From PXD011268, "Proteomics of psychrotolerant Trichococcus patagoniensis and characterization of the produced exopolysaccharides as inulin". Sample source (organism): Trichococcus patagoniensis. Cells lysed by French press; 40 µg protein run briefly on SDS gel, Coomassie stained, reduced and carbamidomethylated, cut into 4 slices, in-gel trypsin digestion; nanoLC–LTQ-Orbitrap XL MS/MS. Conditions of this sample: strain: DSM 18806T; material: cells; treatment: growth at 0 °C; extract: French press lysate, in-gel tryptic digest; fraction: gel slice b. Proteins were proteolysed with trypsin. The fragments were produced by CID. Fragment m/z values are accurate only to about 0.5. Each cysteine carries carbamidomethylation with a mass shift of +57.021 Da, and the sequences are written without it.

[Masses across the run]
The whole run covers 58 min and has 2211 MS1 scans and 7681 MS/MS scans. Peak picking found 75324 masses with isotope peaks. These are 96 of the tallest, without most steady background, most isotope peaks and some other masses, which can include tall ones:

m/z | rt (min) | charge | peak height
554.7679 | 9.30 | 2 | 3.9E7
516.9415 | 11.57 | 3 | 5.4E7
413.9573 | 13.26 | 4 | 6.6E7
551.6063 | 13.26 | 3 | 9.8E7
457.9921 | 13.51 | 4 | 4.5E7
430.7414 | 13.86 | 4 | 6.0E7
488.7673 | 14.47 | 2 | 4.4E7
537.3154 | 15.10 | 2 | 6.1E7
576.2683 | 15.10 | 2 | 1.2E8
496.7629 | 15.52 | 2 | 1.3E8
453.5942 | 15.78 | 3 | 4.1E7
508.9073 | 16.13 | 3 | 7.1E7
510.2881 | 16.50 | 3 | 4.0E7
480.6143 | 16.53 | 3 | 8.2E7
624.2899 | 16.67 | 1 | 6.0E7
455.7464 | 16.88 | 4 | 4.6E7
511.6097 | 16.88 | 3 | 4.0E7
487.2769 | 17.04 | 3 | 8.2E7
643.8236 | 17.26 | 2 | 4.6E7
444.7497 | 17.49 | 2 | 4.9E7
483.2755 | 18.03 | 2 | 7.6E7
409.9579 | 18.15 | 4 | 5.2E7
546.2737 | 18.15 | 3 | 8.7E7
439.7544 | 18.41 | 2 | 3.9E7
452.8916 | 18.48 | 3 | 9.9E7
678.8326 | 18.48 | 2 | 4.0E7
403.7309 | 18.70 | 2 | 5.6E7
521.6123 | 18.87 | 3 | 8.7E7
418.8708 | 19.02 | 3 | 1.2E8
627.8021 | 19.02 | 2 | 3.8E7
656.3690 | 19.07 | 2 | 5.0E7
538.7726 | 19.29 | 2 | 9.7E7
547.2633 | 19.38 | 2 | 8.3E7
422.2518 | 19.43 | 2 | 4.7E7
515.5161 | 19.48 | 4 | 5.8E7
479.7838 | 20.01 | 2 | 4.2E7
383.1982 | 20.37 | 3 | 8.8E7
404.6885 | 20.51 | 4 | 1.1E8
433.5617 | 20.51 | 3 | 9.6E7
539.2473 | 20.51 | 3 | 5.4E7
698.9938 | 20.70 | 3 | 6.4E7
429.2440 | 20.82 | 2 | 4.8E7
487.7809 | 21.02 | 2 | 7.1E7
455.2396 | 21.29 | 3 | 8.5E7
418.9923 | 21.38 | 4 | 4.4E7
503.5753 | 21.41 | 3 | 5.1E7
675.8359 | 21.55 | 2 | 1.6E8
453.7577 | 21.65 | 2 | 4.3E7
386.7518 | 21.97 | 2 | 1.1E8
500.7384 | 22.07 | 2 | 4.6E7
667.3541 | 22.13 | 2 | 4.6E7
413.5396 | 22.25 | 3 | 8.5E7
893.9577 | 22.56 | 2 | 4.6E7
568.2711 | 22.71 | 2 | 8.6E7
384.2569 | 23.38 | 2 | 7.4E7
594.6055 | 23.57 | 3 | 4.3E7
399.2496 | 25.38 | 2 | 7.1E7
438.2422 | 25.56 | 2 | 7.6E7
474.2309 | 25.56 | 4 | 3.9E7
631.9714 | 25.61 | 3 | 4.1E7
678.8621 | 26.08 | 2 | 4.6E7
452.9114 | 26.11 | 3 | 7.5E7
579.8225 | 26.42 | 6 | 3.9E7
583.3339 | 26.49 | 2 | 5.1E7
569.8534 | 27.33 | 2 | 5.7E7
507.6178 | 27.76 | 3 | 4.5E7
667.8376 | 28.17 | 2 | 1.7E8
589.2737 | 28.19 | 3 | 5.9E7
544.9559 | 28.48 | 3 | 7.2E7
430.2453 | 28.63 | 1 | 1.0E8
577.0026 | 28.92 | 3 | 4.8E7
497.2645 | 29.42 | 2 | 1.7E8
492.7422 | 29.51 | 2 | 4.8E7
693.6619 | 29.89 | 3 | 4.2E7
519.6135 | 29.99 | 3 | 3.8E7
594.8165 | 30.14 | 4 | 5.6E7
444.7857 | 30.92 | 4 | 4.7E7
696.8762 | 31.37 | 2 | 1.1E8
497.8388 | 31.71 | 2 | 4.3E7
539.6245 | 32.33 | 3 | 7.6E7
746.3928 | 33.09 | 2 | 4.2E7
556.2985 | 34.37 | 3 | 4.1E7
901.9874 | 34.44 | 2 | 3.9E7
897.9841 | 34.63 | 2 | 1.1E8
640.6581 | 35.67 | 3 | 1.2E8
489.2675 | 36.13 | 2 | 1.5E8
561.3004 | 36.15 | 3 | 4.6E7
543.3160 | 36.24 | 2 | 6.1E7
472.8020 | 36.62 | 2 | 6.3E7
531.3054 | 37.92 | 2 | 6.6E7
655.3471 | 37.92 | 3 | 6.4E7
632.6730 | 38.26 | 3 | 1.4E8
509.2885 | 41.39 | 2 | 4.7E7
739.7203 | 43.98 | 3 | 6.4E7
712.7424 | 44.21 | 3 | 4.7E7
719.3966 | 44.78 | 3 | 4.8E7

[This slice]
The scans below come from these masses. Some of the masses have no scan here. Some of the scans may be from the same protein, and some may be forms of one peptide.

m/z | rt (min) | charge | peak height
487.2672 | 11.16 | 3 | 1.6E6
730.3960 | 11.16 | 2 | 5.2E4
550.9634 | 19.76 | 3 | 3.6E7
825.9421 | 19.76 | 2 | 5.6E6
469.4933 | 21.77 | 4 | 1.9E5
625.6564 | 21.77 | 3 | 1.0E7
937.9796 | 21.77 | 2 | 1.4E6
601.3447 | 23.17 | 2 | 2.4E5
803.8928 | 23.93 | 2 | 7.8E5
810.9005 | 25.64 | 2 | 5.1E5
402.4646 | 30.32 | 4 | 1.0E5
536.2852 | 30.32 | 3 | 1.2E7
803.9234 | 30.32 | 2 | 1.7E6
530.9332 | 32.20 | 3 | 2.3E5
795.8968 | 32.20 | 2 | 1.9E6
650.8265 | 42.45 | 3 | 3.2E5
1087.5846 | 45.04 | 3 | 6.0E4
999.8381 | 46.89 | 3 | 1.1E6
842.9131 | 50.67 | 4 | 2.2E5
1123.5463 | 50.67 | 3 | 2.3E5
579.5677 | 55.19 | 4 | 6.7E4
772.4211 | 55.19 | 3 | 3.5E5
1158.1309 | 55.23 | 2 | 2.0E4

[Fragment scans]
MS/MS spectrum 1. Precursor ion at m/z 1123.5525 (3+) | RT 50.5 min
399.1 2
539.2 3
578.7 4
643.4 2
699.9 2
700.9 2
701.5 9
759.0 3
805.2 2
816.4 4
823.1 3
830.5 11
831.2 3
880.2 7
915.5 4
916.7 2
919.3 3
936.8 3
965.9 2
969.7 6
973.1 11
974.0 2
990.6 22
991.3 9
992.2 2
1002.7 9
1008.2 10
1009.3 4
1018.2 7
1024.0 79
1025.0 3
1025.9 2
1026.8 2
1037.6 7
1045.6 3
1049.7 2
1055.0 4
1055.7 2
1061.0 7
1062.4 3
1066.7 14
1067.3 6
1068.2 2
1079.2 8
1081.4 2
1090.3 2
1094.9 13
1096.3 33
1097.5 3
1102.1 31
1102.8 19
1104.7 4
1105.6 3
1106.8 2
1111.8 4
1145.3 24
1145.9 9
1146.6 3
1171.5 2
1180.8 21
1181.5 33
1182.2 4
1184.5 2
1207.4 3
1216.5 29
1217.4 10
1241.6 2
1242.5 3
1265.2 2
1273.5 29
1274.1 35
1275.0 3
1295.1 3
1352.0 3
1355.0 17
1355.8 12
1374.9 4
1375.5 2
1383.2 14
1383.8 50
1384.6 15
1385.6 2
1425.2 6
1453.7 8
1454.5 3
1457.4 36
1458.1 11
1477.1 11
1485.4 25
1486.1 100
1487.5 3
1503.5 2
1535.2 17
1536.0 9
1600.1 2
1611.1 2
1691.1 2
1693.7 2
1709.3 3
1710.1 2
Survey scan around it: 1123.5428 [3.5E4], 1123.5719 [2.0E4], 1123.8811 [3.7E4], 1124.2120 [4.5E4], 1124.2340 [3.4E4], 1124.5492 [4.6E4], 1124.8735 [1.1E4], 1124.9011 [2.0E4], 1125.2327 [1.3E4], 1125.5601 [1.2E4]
Matched peaks: 701.5 = y6+ | 816.4 = y7+ +D | 915.5 = y8+ +V | 699.9 = y13++ | 830.5 = y15++ +NM[+15.9949] | 880.2 = y16++ +V | 973.1 = y17++ +W | 1037.6 = y18++ +E | 1094.9 = y19++ +D | 1145.9 = y20++ +T | 1181.5 = y21++ +A | 1216.5 = y22++ +A | 1273.5 = y23++ +N | 1355.0 = y24++ +Y | 1383.8 = y25++ +G | 1457.4 = y26++ +M[+15.9949] | 1486.1 = y27++ +G | 1535.2 = y28++ +V | 1024.0 = y28+++ | 1383.2 = b26++ | 1062.4 = b11-NH3+ | 1477.1 = y27-H2O++ or y27-NH3++
Best candidate: GLEVGM[+15.9949]GYNAATDEWVNM[+15.9949]IEAGIVDPTKVTR, firm, 99%
Protein: Chaperonin GroEL (groEL, A0A2T5I8C0)

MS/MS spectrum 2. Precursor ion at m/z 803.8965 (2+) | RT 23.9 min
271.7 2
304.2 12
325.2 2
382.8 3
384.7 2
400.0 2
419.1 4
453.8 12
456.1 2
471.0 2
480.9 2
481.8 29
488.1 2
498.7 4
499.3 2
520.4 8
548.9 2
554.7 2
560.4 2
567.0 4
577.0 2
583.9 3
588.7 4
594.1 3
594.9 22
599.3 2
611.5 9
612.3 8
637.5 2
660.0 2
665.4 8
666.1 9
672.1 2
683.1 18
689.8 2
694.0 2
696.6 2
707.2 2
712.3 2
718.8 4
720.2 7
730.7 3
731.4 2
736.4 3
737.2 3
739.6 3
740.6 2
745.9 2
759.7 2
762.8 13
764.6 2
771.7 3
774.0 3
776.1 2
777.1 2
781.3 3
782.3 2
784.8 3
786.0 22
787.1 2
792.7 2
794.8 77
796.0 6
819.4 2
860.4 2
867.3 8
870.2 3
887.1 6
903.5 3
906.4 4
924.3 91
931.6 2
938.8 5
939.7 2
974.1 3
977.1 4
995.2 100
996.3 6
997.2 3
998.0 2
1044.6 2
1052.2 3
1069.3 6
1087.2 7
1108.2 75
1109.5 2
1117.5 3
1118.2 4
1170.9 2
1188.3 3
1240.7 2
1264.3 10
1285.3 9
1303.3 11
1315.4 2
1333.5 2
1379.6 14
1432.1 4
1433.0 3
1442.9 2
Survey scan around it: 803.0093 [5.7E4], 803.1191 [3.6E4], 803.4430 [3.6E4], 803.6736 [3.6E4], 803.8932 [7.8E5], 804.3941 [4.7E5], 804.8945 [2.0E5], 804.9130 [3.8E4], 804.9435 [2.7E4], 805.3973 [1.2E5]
Matched peaks: 304.2 = y2+ +ER | 419.1 = y3+ +D | 720.2 = y6+ +SIT | 867.3 = y7+ +M[+15.9949] | 924.3 = y8+ +G | 995.2 = y9+ +A | 1108.2 = y10+ +I | 1264.3 = y12+ +GV | 1379.6 = y13+ +D | 683.1 = b7+ | 1188.3 = b12+ | 1303.3 = b13+ +D | 906.4 = y8-H2O+ | 453.8 = y8-H2O++ | 481.8 = b5-NH3+ | 594.1 = b6-H2O+ | 666.1 = b7-NH3+ | 870.2 = b9-NH3+ | 1069.3 = b11-H2O+ | 1285.3 = b13-H2O+ | 794.8 = prec-H2O++ | 996.3 = y9+ isotope
Best candidate: QVDGVIAGM[+15.9949]SITDER, firm, 99%
Protein: Amino acid ABC transporter substrate-binding protein (PAAT family) /amino acid ABC transporter membrane protein (PAAT family) (C8U37_12315, A0A2T5IBW2)

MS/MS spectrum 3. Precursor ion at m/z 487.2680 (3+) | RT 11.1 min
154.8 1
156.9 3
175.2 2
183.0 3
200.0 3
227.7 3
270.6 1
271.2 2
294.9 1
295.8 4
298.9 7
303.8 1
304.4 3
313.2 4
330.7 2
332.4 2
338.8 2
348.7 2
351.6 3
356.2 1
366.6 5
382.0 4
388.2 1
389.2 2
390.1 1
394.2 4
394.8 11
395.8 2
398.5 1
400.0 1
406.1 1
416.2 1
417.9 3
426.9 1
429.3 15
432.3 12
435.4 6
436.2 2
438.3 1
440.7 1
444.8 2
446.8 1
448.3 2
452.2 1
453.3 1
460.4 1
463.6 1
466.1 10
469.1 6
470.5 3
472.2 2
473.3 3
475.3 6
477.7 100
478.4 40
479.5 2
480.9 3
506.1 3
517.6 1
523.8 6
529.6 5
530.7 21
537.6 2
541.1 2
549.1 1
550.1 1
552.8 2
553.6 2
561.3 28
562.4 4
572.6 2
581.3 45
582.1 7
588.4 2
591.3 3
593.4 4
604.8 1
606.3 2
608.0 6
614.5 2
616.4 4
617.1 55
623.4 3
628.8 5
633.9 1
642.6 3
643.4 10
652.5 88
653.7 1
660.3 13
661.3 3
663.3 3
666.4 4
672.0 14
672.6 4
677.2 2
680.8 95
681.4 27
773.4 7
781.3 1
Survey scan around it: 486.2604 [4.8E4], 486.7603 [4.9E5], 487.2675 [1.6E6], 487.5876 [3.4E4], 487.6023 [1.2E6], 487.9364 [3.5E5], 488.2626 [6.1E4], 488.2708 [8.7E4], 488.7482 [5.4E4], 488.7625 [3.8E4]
Matched peaks: 432.3 = y3+ +ERK | 588.4 = y4+ +R | 466.1 = y7++ +TEL | 530.7 = y8++ +E | 581.3 = y9++ +T | 617.1 = y10++ +A | 652.5 = y11++ +A | 680.8 = y12++ +G | 156.9 = b2+ +VG | 643.4 = y11-H2O++ | 672.0 = y12-H2O++
Best candidate: VGAATETELRERK, firm, 99%
Protein: Chaperonin GroEL (groEL, A0A2T5I8C0)

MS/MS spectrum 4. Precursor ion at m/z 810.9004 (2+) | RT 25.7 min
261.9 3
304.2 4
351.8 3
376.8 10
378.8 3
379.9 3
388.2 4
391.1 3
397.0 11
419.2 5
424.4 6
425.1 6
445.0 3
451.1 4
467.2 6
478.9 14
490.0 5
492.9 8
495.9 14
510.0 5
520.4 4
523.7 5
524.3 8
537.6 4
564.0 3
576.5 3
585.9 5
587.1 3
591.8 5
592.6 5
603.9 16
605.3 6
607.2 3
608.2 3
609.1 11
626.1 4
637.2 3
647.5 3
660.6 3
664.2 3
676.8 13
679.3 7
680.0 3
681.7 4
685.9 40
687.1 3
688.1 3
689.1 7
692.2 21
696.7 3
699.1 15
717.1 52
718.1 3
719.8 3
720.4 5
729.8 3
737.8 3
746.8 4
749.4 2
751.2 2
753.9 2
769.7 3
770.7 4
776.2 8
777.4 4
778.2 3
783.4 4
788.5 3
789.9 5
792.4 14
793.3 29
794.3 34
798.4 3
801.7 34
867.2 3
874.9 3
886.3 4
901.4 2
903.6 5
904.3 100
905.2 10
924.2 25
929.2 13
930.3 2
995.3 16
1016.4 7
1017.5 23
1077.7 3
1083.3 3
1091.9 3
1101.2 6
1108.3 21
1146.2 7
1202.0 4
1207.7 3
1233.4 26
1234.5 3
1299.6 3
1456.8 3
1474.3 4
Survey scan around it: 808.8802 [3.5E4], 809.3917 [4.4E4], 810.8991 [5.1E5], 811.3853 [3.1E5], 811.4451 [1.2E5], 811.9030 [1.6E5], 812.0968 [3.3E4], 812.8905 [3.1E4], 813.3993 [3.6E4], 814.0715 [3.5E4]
Matched peaks: 419.2 = y3+ +DER | 867.2 = y7+ | 924.2 = y8+ +G | 995.3 = y9+ +A | 1108.3 = y10+ +I | 626.1 = b6+ | 901.4 = b9+ +AGM[+15.9949] | 397.0 = b4-NH3+ | 495.9 = b5-NH3+ | 609.1 = b6-NH3+ | 679.3 = b7-H2O+ | 1083.3 = b11-H2O+ | 801.7 = prec-H2O++
Best candidate: QVDAVIAGM[+15.9949]SITDER, firm, 99%
Protein: Amino acid ABC transporter substrate-binding protein (PAAT family) /amino acid ABC transporter membrane protein (PAAT family) (C8U37_12315, A0A2T5IBW2)

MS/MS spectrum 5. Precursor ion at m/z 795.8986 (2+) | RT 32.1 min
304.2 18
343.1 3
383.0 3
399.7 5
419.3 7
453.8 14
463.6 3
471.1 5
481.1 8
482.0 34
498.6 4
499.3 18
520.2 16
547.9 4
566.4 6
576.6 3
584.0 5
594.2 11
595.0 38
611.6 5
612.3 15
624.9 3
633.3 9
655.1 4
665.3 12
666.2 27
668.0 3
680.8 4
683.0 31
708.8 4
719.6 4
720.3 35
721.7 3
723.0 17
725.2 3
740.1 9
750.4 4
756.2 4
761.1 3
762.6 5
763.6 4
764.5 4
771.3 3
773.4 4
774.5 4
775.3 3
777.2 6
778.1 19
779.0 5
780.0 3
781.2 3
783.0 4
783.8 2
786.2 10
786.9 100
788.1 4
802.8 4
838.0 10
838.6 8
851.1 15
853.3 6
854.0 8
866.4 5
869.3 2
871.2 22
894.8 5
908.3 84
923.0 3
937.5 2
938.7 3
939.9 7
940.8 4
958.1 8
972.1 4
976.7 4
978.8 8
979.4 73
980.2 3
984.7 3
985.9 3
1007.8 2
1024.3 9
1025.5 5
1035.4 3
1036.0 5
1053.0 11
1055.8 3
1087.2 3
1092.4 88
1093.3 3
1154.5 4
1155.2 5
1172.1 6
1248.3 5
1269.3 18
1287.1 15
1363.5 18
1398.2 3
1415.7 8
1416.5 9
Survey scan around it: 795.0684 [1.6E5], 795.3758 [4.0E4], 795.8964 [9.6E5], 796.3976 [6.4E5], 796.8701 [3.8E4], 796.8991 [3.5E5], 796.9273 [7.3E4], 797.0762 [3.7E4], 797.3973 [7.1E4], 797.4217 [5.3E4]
Compared with scan 2, this peptide measures about 16.00 Da lighter. The peaks in common include that scan's y2+, y3+ and y6+. Moved by the same mass: that scan's y7+ to 851.1, y8+ to 908.3, y9+ to 979.4, y10+ to 1092.4, y13+ to 1363.5.
Matched peaks: 304.2 = y2+ +ER | 419.3 = y3+ +D | 520.2 = y4+ +T | 633.3 = y5+ +I | 720.3 = y6+ +S | 851.1 = y7+ +M | 908.3 = y8+ +G | 979.4 = y9+ +A | 1092.4 = y10+ +I | 1363.5 = y13+ +DGV | 343.1 = b3+ +QVD | 499.3 = b5+ +GV | 612.3 = b6+ +I | 871.2 = b9+ +AGM | 1416.5 = b14+ | 723.0 = y14-H2O++ | 383.0 = b4-NH3+ | 482.0 = b5-NH3+ | 594.2 = b6-H2O+ | 665.3 = b7-H2O+ | 666.2 = b7-NH3+ | 853.3 = b9-H2O+ | 1154.5 = b12-H2O+ | 786.9 = prec-H2O++ | 980.2 = y9+ isotope | 1093.3 = y10+ isotope
Best candidate: QVDGVIAGMSITDER, firm, 99%
Protein: Amino acid ABC transporter substrate-binding protein (PAAT family) /amino acid ABC transporter membrane protein (PAAT family) (C8U37_12315, A0A2T5IBW2)

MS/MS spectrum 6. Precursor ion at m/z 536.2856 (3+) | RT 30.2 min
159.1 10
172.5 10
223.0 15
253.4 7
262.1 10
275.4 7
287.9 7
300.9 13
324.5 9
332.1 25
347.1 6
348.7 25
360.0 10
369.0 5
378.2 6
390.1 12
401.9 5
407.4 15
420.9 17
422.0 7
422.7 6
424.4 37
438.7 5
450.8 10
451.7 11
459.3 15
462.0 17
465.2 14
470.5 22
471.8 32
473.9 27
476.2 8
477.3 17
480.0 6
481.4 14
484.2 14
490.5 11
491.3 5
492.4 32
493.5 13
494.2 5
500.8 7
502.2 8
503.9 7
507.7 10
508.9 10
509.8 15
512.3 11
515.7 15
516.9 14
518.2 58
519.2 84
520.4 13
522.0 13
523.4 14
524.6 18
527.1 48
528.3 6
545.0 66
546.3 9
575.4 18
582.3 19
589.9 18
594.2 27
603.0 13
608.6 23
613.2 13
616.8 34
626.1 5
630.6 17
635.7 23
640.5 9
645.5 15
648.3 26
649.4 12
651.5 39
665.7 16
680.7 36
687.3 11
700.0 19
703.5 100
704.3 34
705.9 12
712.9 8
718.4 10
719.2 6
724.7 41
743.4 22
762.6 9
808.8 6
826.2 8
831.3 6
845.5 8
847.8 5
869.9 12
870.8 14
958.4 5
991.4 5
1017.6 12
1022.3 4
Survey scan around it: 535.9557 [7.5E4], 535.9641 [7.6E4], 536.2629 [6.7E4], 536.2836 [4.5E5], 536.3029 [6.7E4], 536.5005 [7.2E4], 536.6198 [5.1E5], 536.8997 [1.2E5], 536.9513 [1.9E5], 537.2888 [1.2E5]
Matched peaks: 347.1 = y3+ +GDR | 494.2 = y4+ +F | 648.3 = y6+ +PG | 424.4 = y8++ +KA | 473.9 = y9++ +V | 1017.6 = y10+ +A | 545.0 = y11++ +A | 594.2 = y12++ +V | 651.5 = y13++ +N | 724.7 = y14++ +F | 159.1 = b2+ +GT | 519.2 = b5+ +FNV | 502.2 = b5-NH3+ | 520.4 = b5+ isotope | 649.4 = y6+ isotope
Best candidate: GTFNVAAVKAPGFGDR, firm, 99%
Protein: Chaperonin GroEL (groEL, A0A2T5I8C0)

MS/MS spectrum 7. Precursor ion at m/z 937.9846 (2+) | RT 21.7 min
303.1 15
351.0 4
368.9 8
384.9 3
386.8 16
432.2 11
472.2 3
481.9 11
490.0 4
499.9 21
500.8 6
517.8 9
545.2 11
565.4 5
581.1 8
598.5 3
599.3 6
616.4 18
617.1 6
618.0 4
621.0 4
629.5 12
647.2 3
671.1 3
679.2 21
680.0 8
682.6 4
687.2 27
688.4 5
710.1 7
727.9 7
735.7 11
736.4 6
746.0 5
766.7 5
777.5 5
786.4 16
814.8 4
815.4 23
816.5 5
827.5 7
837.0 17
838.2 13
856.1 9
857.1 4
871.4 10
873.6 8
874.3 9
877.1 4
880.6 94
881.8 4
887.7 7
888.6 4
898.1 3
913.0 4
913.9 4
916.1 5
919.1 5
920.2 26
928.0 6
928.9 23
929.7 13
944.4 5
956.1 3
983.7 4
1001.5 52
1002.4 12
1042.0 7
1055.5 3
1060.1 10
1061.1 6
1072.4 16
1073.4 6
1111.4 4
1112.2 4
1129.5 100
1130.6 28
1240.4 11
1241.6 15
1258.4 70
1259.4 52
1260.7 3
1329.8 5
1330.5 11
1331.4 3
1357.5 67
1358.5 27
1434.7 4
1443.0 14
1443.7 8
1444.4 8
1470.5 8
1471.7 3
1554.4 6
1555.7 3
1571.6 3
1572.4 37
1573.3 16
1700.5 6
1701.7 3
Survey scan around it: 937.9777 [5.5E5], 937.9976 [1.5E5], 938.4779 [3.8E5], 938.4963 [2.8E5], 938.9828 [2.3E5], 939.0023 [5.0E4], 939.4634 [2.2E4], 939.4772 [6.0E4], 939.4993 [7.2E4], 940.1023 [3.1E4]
Matched peaks: 303.1 = y2+ +QR | 432.2 = y3+ +E | 545.2 = y4+ +I | 616.4 = y5+ +A | 687.2 = y6+ +A | 815.4 = y7+ +K | 944.4 = y8+ +E | 1001.5 = y9+ +G | 1072.4 = y10+ +A | 1129.5 = y11+ +G | 565.4 = y11++ | 1258.4 = y12+ +E | 1357.5 = y13+ +V | 679.2 = y13++ | 1470.5 = y14+ +I | 735.7 = y14++ | 1571.6 = y15+ +T | 786.4 = y15++ | 837.0 = y16++ +T | 880.6 = y17++ +S | 617.1 = b6+ | 746.0 = b7+ +E | 874.3 = b9+ +GA | 1330.5 = b14+ | 1443.7 = b15+ +I | 1572.4 = b16+ +E | 1700.5 = b17+ +Q | 1055.5 = y10-NH3+ | 1111.4 = y11-H2O+ | 1240.4 = y12-H2O+ | 871.4 = y17-H2O++ | 1555.7 = b16-NH3+ | 490.0 = a5+ | 1241.6 = b13-H2O+ or y12-NH3+ | 928.9 = prec-H2O++ | 816.5 = y7+ isotope | 1002.4 = y9+ isotope | 1073.4 = y10+ isotope | 1130.6 = y11+ isotope | 1331.4 = b14+ isotope | 1358.5 = y13+ isotope | 1471.7 = y14+ isotope | 1573.3 = b16+ isotope | 1701.7 = b17+ isotope
Best candidate: DSTTIVEGAGEKAAIEQR, firm, 99%
Protein: Chaperonin GroEL (groEL, A0A2T5I8C0)

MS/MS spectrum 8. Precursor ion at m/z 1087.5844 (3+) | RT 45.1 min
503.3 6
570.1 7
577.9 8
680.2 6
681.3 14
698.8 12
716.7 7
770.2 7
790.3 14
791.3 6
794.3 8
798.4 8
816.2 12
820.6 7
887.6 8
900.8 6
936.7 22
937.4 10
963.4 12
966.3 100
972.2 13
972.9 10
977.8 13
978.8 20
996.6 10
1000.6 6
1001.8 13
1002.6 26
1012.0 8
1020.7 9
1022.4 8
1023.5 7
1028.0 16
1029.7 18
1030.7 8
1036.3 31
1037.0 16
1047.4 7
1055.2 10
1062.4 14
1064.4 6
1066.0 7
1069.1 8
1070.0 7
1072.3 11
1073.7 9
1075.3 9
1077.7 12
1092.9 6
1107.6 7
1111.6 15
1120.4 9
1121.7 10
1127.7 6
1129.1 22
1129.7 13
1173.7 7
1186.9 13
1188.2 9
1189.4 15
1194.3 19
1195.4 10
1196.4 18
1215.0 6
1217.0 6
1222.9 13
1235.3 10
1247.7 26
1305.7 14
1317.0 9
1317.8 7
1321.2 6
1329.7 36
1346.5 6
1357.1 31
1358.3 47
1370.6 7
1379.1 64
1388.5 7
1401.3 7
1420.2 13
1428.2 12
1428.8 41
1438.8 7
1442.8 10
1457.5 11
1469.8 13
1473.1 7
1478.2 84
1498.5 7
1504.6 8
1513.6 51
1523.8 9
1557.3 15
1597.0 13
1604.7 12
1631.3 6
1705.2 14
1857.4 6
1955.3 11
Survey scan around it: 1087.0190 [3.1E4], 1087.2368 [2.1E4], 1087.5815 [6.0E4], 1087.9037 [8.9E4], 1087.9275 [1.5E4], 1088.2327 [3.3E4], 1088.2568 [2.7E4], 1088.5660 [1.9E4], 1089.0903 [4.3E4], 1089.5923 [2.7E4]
Matched peaks: 503.3 = y5+ | 1002.6 = y10+ | 1317.8 = y13+ +EVS | 794.3 = y16++ +QAA | 996.6 = y20++ | 1247.7 = y24++ | 1121.7 = b10+ | 936.7 = b17++ | 972.2 = b18++ +A | 1036.3 = b19++ +E | 1129.7 = b21++ +VS | 1222.9 = b23++ +DA | 1329.7 = b25++ +DV | 1379.1 = b26++ +V | 1428.8 = b27++ +V | 1478.2 = b28++ +V | 1513.6 = b29++ +A | 1557.3 = b30++ +S | 798.4 = y8-H2O+ | 1442.8 = y15-NH3+ | 1401.3 = y27-H2O++
Best candidate: TIILPNNKNIFM[+15.9949]AADQAAEVSDADVVVVASK isolated at M+1, firm, 99%
Protein: DhaL domain-containing protein (C8U37_12628, A0A2T5IAE7)

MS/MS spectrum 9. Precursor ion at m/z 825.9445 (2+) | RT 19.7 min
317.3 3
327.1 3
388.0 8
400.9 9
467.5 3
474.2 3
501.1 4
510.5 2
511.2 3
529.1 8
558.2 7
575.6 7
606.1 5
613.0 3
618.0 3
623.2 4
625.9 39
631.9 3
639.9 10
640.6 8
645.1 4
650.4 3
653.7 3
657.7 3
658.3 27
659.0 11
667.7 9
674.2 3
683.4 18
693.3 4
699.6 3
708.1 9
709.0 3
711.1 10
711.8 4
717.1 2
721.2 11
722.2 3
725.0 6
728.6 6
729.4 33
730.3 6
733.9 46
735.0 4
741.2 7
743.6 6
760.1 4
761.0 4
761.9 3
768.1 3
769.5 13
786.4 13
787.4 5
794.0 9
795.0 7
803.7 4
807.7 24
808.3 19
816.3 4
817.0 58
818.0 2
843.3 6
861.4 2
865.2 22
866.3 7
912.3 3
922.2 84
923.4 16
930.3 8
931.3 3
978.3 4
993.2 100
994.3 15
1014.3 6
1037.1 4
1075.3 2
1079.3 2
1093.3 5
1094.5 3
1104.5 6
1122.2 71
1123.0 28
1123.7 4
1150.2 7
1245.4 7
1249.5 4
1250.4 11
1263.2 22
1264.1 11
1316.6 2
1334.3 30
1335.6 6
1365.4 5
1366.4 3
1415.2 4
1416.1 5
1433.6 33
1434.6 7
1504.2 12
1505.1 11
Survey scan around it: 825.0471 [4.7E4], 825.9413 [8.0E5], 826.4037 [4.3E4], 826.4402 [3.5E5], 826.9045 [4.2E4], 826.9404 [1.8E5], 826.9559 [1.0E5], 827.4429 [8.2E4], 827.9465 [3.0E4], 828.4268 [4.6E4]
Matched peaks: 317.3 = y3+ +VAK | 388.0 = y4+ +A | 558.2 = y6+ +GI | 721.2 = y7+ +Y | 808.3 = y8+ +S | 865.2 = y9+ +G | 922.2 = y10+ +G | 993.2 = y11+ +A | 1122.2 = y12+ +E | 1250.4 = y13+ +K | 625.9 = y13++ | 683.4 = y14++ +D | 733.9 = y15++ +T | 769.5 = y16++ +A | 400.9 = b4+ | 529.1 = b5+ +K | 658.3 = b6+ +E | 729.4 = b7+ +A | 786.4 = b8+ +G | 843.3 = b9+ +G | 930.3 = b10+ +S | 1093.3 = b11+ +Y | 1150.2 = b12+ +G | 1334.3 = b14+ +IA | 667.7 = b14++ | 1433.6 = b15+ +V | 1104.5 = y12-H2O+ | 511.2 = b5-H2O+ | 711.1 = b7-H2O+ | 912.3 = b10-H2O+ | 1075.3 = b11-H2O+ | 1245.4 = b13-H2O+ | 1316.6 = b14-H2O+ | 817.0 = prec-H2O++ | 722.2 = y7+ isotope | 730.3 = b7+ isotope | 787.4 = b8+ isotope | 866.3 = y9+ isotope | 931.3 = b10+ isotope | 994.3 = y11+ isotope | 1094.5 = b11+ isotope | 1123.0 = y12+ isotope | 1434.6 = b15+ isotope
Best candidate: LATDKEAGGSYGIAVAK, firm, 99%
Protein: Amino acid ABC transporter substrate-binding protein (PAAT family) /amino acid ABC transporter membrane protein (PAAT family) (C8U37_12315, A0A2T5IBW2)

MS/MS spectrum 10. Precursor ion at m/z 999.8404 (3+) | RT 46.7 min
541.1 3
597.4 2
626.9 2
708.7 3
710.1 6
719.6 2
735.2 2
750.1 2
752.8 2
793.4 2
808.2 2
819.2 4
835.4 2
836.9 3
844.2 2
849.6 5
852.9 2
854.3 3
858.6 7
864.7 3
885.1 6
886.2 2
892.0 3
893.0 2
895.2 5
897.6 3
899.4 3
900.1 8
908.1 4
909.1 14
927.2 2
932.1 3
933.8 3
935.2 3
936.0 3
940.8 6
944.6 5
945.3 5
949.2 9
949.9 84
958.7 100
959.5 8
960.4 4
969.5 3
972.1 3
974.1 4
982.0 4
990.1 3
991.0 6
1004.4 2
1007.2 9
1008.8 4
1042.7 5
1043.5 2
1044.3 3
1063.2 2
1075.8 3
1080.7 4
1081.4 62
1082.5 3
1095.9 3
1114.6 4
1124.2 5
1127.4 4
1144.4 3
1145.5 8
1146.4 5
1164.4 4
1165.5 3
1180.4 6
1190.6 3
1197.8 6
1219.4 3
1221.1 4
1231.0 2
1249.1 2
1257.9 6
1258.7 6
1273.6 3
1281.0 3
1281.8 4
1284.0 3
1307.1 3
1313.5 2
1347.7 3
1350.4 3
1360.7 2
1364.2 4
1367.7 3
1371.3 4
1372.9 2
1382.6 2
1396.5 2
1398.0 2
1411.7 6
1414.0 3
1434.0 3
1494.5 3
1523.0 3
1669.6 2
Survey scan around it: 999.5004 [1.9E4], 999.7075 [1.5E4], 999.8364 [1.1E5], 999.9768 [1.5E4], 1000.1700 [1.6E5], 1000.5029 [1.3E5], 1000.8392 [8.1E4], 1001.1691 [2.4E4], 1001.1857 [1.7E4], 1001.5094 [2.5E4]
Matched peaks: none made
Best candidate: no reliable match

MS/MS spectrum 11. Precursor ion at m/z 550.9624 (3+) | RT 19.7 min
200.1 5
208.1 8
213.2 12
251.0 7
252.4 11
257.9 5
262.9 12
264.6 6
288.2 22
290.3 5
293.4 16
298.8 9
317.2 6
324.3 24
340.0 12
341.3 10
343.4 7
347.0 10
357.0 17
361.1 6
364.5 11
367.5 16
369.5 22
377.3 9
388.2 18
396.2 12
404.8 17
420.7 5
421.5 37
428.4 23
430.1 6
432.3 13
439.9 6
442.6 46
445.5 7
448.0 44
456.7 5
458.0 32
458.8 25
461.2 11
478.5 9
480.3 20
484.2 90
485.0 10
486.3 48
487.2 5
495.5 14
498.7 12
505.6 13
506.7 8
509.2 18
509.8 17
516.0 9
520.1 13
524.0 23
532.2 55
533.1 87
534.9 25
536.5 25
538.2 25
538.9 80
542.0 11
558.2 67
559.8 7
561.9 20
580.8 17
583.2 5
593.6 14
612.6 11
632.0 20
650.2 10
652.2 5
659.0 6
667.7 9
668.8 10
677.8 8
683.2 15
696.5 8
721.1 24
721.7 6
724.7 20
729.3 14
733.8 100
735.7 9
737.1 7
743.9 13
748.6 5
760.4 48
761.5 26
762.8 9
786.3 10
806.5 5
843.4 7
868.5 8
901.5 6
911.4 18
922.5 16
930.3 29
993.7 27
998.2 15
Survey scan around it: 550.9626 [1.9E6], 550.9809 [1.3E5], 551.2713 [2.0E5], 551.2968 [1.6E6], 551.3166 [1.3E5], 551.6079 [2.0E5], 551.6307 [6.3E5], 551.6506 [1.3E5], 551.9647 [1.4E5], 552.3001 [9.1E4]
The same neutral mass as scan 9, at another charge and at about the same time. Shared peaks include scan 9's b10+, b14++, y3+, y4+, y6+, y10+, y14++ and y15++.
Matched peaks: 317.2 = y3+ +VAK | 388.2 = y4+ +A | 251.0 = y5++ +I | 558.2 = y6+ +G | 361.1 = y7++ +Y | 404.8 = y8++ +S | 922.5 = y10+ +GG | 561.9 = y12++ +EA | 683.2 = y14++ +DK | 733.8 = y15++ +T | 729.3 = b7+ | 786.3 = b8+ +G | 843.4 = b9+ +G | 930.3 = b10+ +S | 667.7 = b14++ | 257.9 = a3+
Best candidate: LATDKEAGGSYGIAVAK, firm, 99%
Protein: Amino acid ABC transporter substrate-binding protein (PAAT family) /amino acid ABC transporter membrane protein (PAAT family) (C8U37_12315, A0A2T5IBW2)

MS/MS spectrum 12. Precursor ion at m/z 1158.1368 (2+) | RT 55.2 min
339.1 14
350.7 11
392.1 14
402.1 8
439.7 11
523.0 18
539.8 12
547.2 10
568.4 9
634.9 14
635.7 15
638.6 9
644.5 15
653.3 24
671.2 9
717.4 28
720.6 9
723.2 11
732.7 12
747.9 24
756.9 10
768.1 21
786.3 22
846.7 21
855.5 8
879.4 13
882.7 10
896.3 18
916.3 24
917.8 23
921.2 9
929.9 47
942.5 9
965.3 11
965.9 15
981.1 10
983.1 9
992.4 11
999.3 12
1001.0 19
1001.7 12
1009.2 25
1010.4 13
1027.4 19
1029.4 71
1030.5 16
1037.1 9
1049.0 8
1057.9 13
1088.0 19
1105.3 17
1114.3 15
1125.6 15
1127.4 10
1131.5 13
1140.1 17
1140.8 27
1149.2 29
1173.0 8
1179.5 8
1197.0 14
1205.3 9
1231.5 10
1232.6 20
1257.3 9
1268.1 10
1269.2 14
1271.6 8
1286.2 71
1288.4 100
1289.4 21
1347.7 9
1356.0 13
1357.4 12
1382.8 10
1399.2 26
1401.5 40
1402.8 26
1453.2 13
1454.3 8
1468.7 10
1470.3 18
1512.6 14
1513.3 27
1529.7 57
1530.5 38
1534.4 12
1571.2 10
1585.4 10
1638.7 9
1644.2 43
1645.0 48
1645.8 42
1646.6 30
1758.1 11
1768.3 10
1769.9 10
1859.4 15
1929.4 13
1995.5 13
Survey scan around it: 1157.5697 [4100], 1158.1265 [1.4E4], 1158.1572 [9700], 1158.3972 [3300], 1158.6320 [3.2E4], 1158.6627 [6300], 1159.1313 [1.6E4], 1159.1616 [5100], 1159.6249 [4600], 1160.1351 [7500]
Matched peaks: 547.2 = y5+ | 717.4 = y7+ +GL | 916.3 = y9+ +AK | 1029.4 = y10+ +L | 1231.5 = y12+ +SD | 1288.4 = y13+ +G | 1401.5 = y14+ +L | 1529.7 = y15+ +Q | 1645.0 = y16+ +D | 879.4 = y17++ +I | 929.9 = y18++ +T | 965.3 = y19++ +A | 1001.0 = y20++ +A | 1057.9 = y21++ +N | 671.2 = b7+ | 786.3 = b8+ +D | 1027.4 = b10+ +QL | 1286.2 = b13+ +GSD | 1127.4 = y11-NH3+ | 1512.6 = y15-NH3+ | 1049.0 = y21-H2O++ | 653.3 = b7-H2O+ | 768.1 = b8-H2O+ | 896.3 = b9-H2O+ | 1009.2 = b10-H2O+ | 1638.7 = b17-NH3+ | 999.3 = a10+ | 1149.2 = prec-H2O++ | 1030.5 = y10+ isotope | 1289.4 = y13+ isotope | 1530.5 = y15+ isotope
Best candidate: LSNAATIDQLGSDLAKGLLMGAR, firm, 99%
Protein: DhaL domain-containing protein (C8U37_12628, A0A2T5IAE7)

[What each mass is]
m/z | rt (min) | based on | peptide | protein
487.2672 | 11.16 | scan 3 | VGAATETELRERK | groEL
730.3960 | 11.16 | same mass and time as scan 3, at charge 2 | VGAATETELRERK | groEL
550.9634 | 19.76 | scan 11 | LATDKEAGGSYGIAVAK | Amino acid ABC transporter substrate-binding protein (PAAT family) /amino acid ABC transporter membrane protein (PAAT family) (A0A2T5IBW2)
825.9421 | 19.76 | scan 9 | LATDKEAGGSYGIAVAK | Amino acid ABC transporter substrate-binding protein (PAAT family) /amino acid ABC transporter membrane protein (PAAT family) (A0A2T5IBW2)
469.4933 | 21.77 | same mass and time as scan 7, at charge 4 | DSTTIVEGAGEKAAIEQR | groEL
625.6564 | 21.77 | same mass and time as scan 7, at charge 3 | DSTTIVEGAGEKAAIEQR | groEL
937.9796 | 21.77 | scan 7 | DSTTIVEGAGEKAAIEQR | groEL
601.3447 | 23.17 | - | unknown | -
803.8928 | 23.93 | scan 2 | QVDGVIAGM[+15.9949]SITDER | Amino acid ABC transporter substrate-binding protein (PAAT family) /amino acid ABC transporter membrane protein (PAAT family) (A0A2T5IBW2)
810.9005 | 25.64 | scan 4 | QVDAVIAGM[+15.9949]SITDER | Amino acid ABC transporter substrate-binding protein (PAAT family) /amino acid ABC transporter membrane protein (PAAT family) (A0A2T5IBW2)
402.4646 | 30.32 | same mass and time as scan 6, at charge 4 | GTFNVAAVKAPGFGDR | groEL
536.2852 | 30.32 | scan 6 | GTFNVAAVKAPGFGDR | groEL
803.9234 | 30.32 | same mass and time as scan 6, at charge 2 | GTFNVAAVKAPGFGDR | groEL
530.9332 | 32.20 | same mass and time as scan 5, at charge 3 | QVDGVIAGMSITDER | Amino acid ABC transporter substrate-binding protein (PAAT family) /amino acid ABC transporter membrane protein (PAAT family) (A0A2T5IBW2)
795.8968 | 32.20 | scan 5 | QVDGVIAGMSITDER | Amino acid ABC transporter substrate-binding protein (PAAT family) /amino acid ABC transporter membrane protein (PAAT family) (A0A2T5IBW2)
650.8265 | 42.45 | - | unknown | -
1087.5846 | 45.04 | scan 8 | TIILPNNKNIFM[+15.9949]AADQAAEVSDADVVVVASK isolated at M+1 | DhaL domain-containing protein (A0A2T5IAE7)
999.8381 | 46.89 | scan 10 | unknown | -
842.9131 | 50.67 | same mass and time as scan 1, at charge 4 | GLEVGM[+15.9949]GYNAATDEWVNM[+15.9949]IEAGIVDPTKVTR | groEL
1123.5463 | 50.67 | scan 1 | GLEVGM[+15.9949]GYNAATDEWVNM[+15.9949]IEAGIVDPTKVTR | groEL
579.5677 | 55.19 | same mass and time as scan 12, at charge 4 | LSNAATIDQLGSDLAKGLLMGAR | DhaL domain-containing protein (A0A2T5IAE7)
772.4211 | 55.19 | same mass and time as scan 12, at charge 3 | LSNAATIDQLGSDLAKGLLMGAR | DhaL domain-containing protein (A0A2T5IAE7)
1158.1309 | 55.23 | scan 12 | LSNAATIDQLGSDLAKGLLMGAR | DhaL domain-containing protein (A0A2T5IAE7)

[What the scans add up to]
- Scans 1, 3, 6 and 7: 4 peptides of Chaperonin GroEL (groEL, A0A2T5I8C0). These scans cover residues 267-282, 326-343, 379-391 and 468-498 of its 537 residues.
- Scans 2, 4, 5, 9 and 11: 3 peptides of Amino acid ABC transporter substrate-binding protein (PAAT family) /amino acid ABC transporter membrane protein (PAAT family) (C8U37_12315, A0A2T5IBW2). These scans cover residues 95-109, 331-345 and 445-461 of its 717 residues.
- Scans 8 and 12: 2 peptides of DhaL domain-containing protein (C8U37_12628, A0A2T5IAE7). These scans cover residues 59-81 and 390-420 of its 556 residues.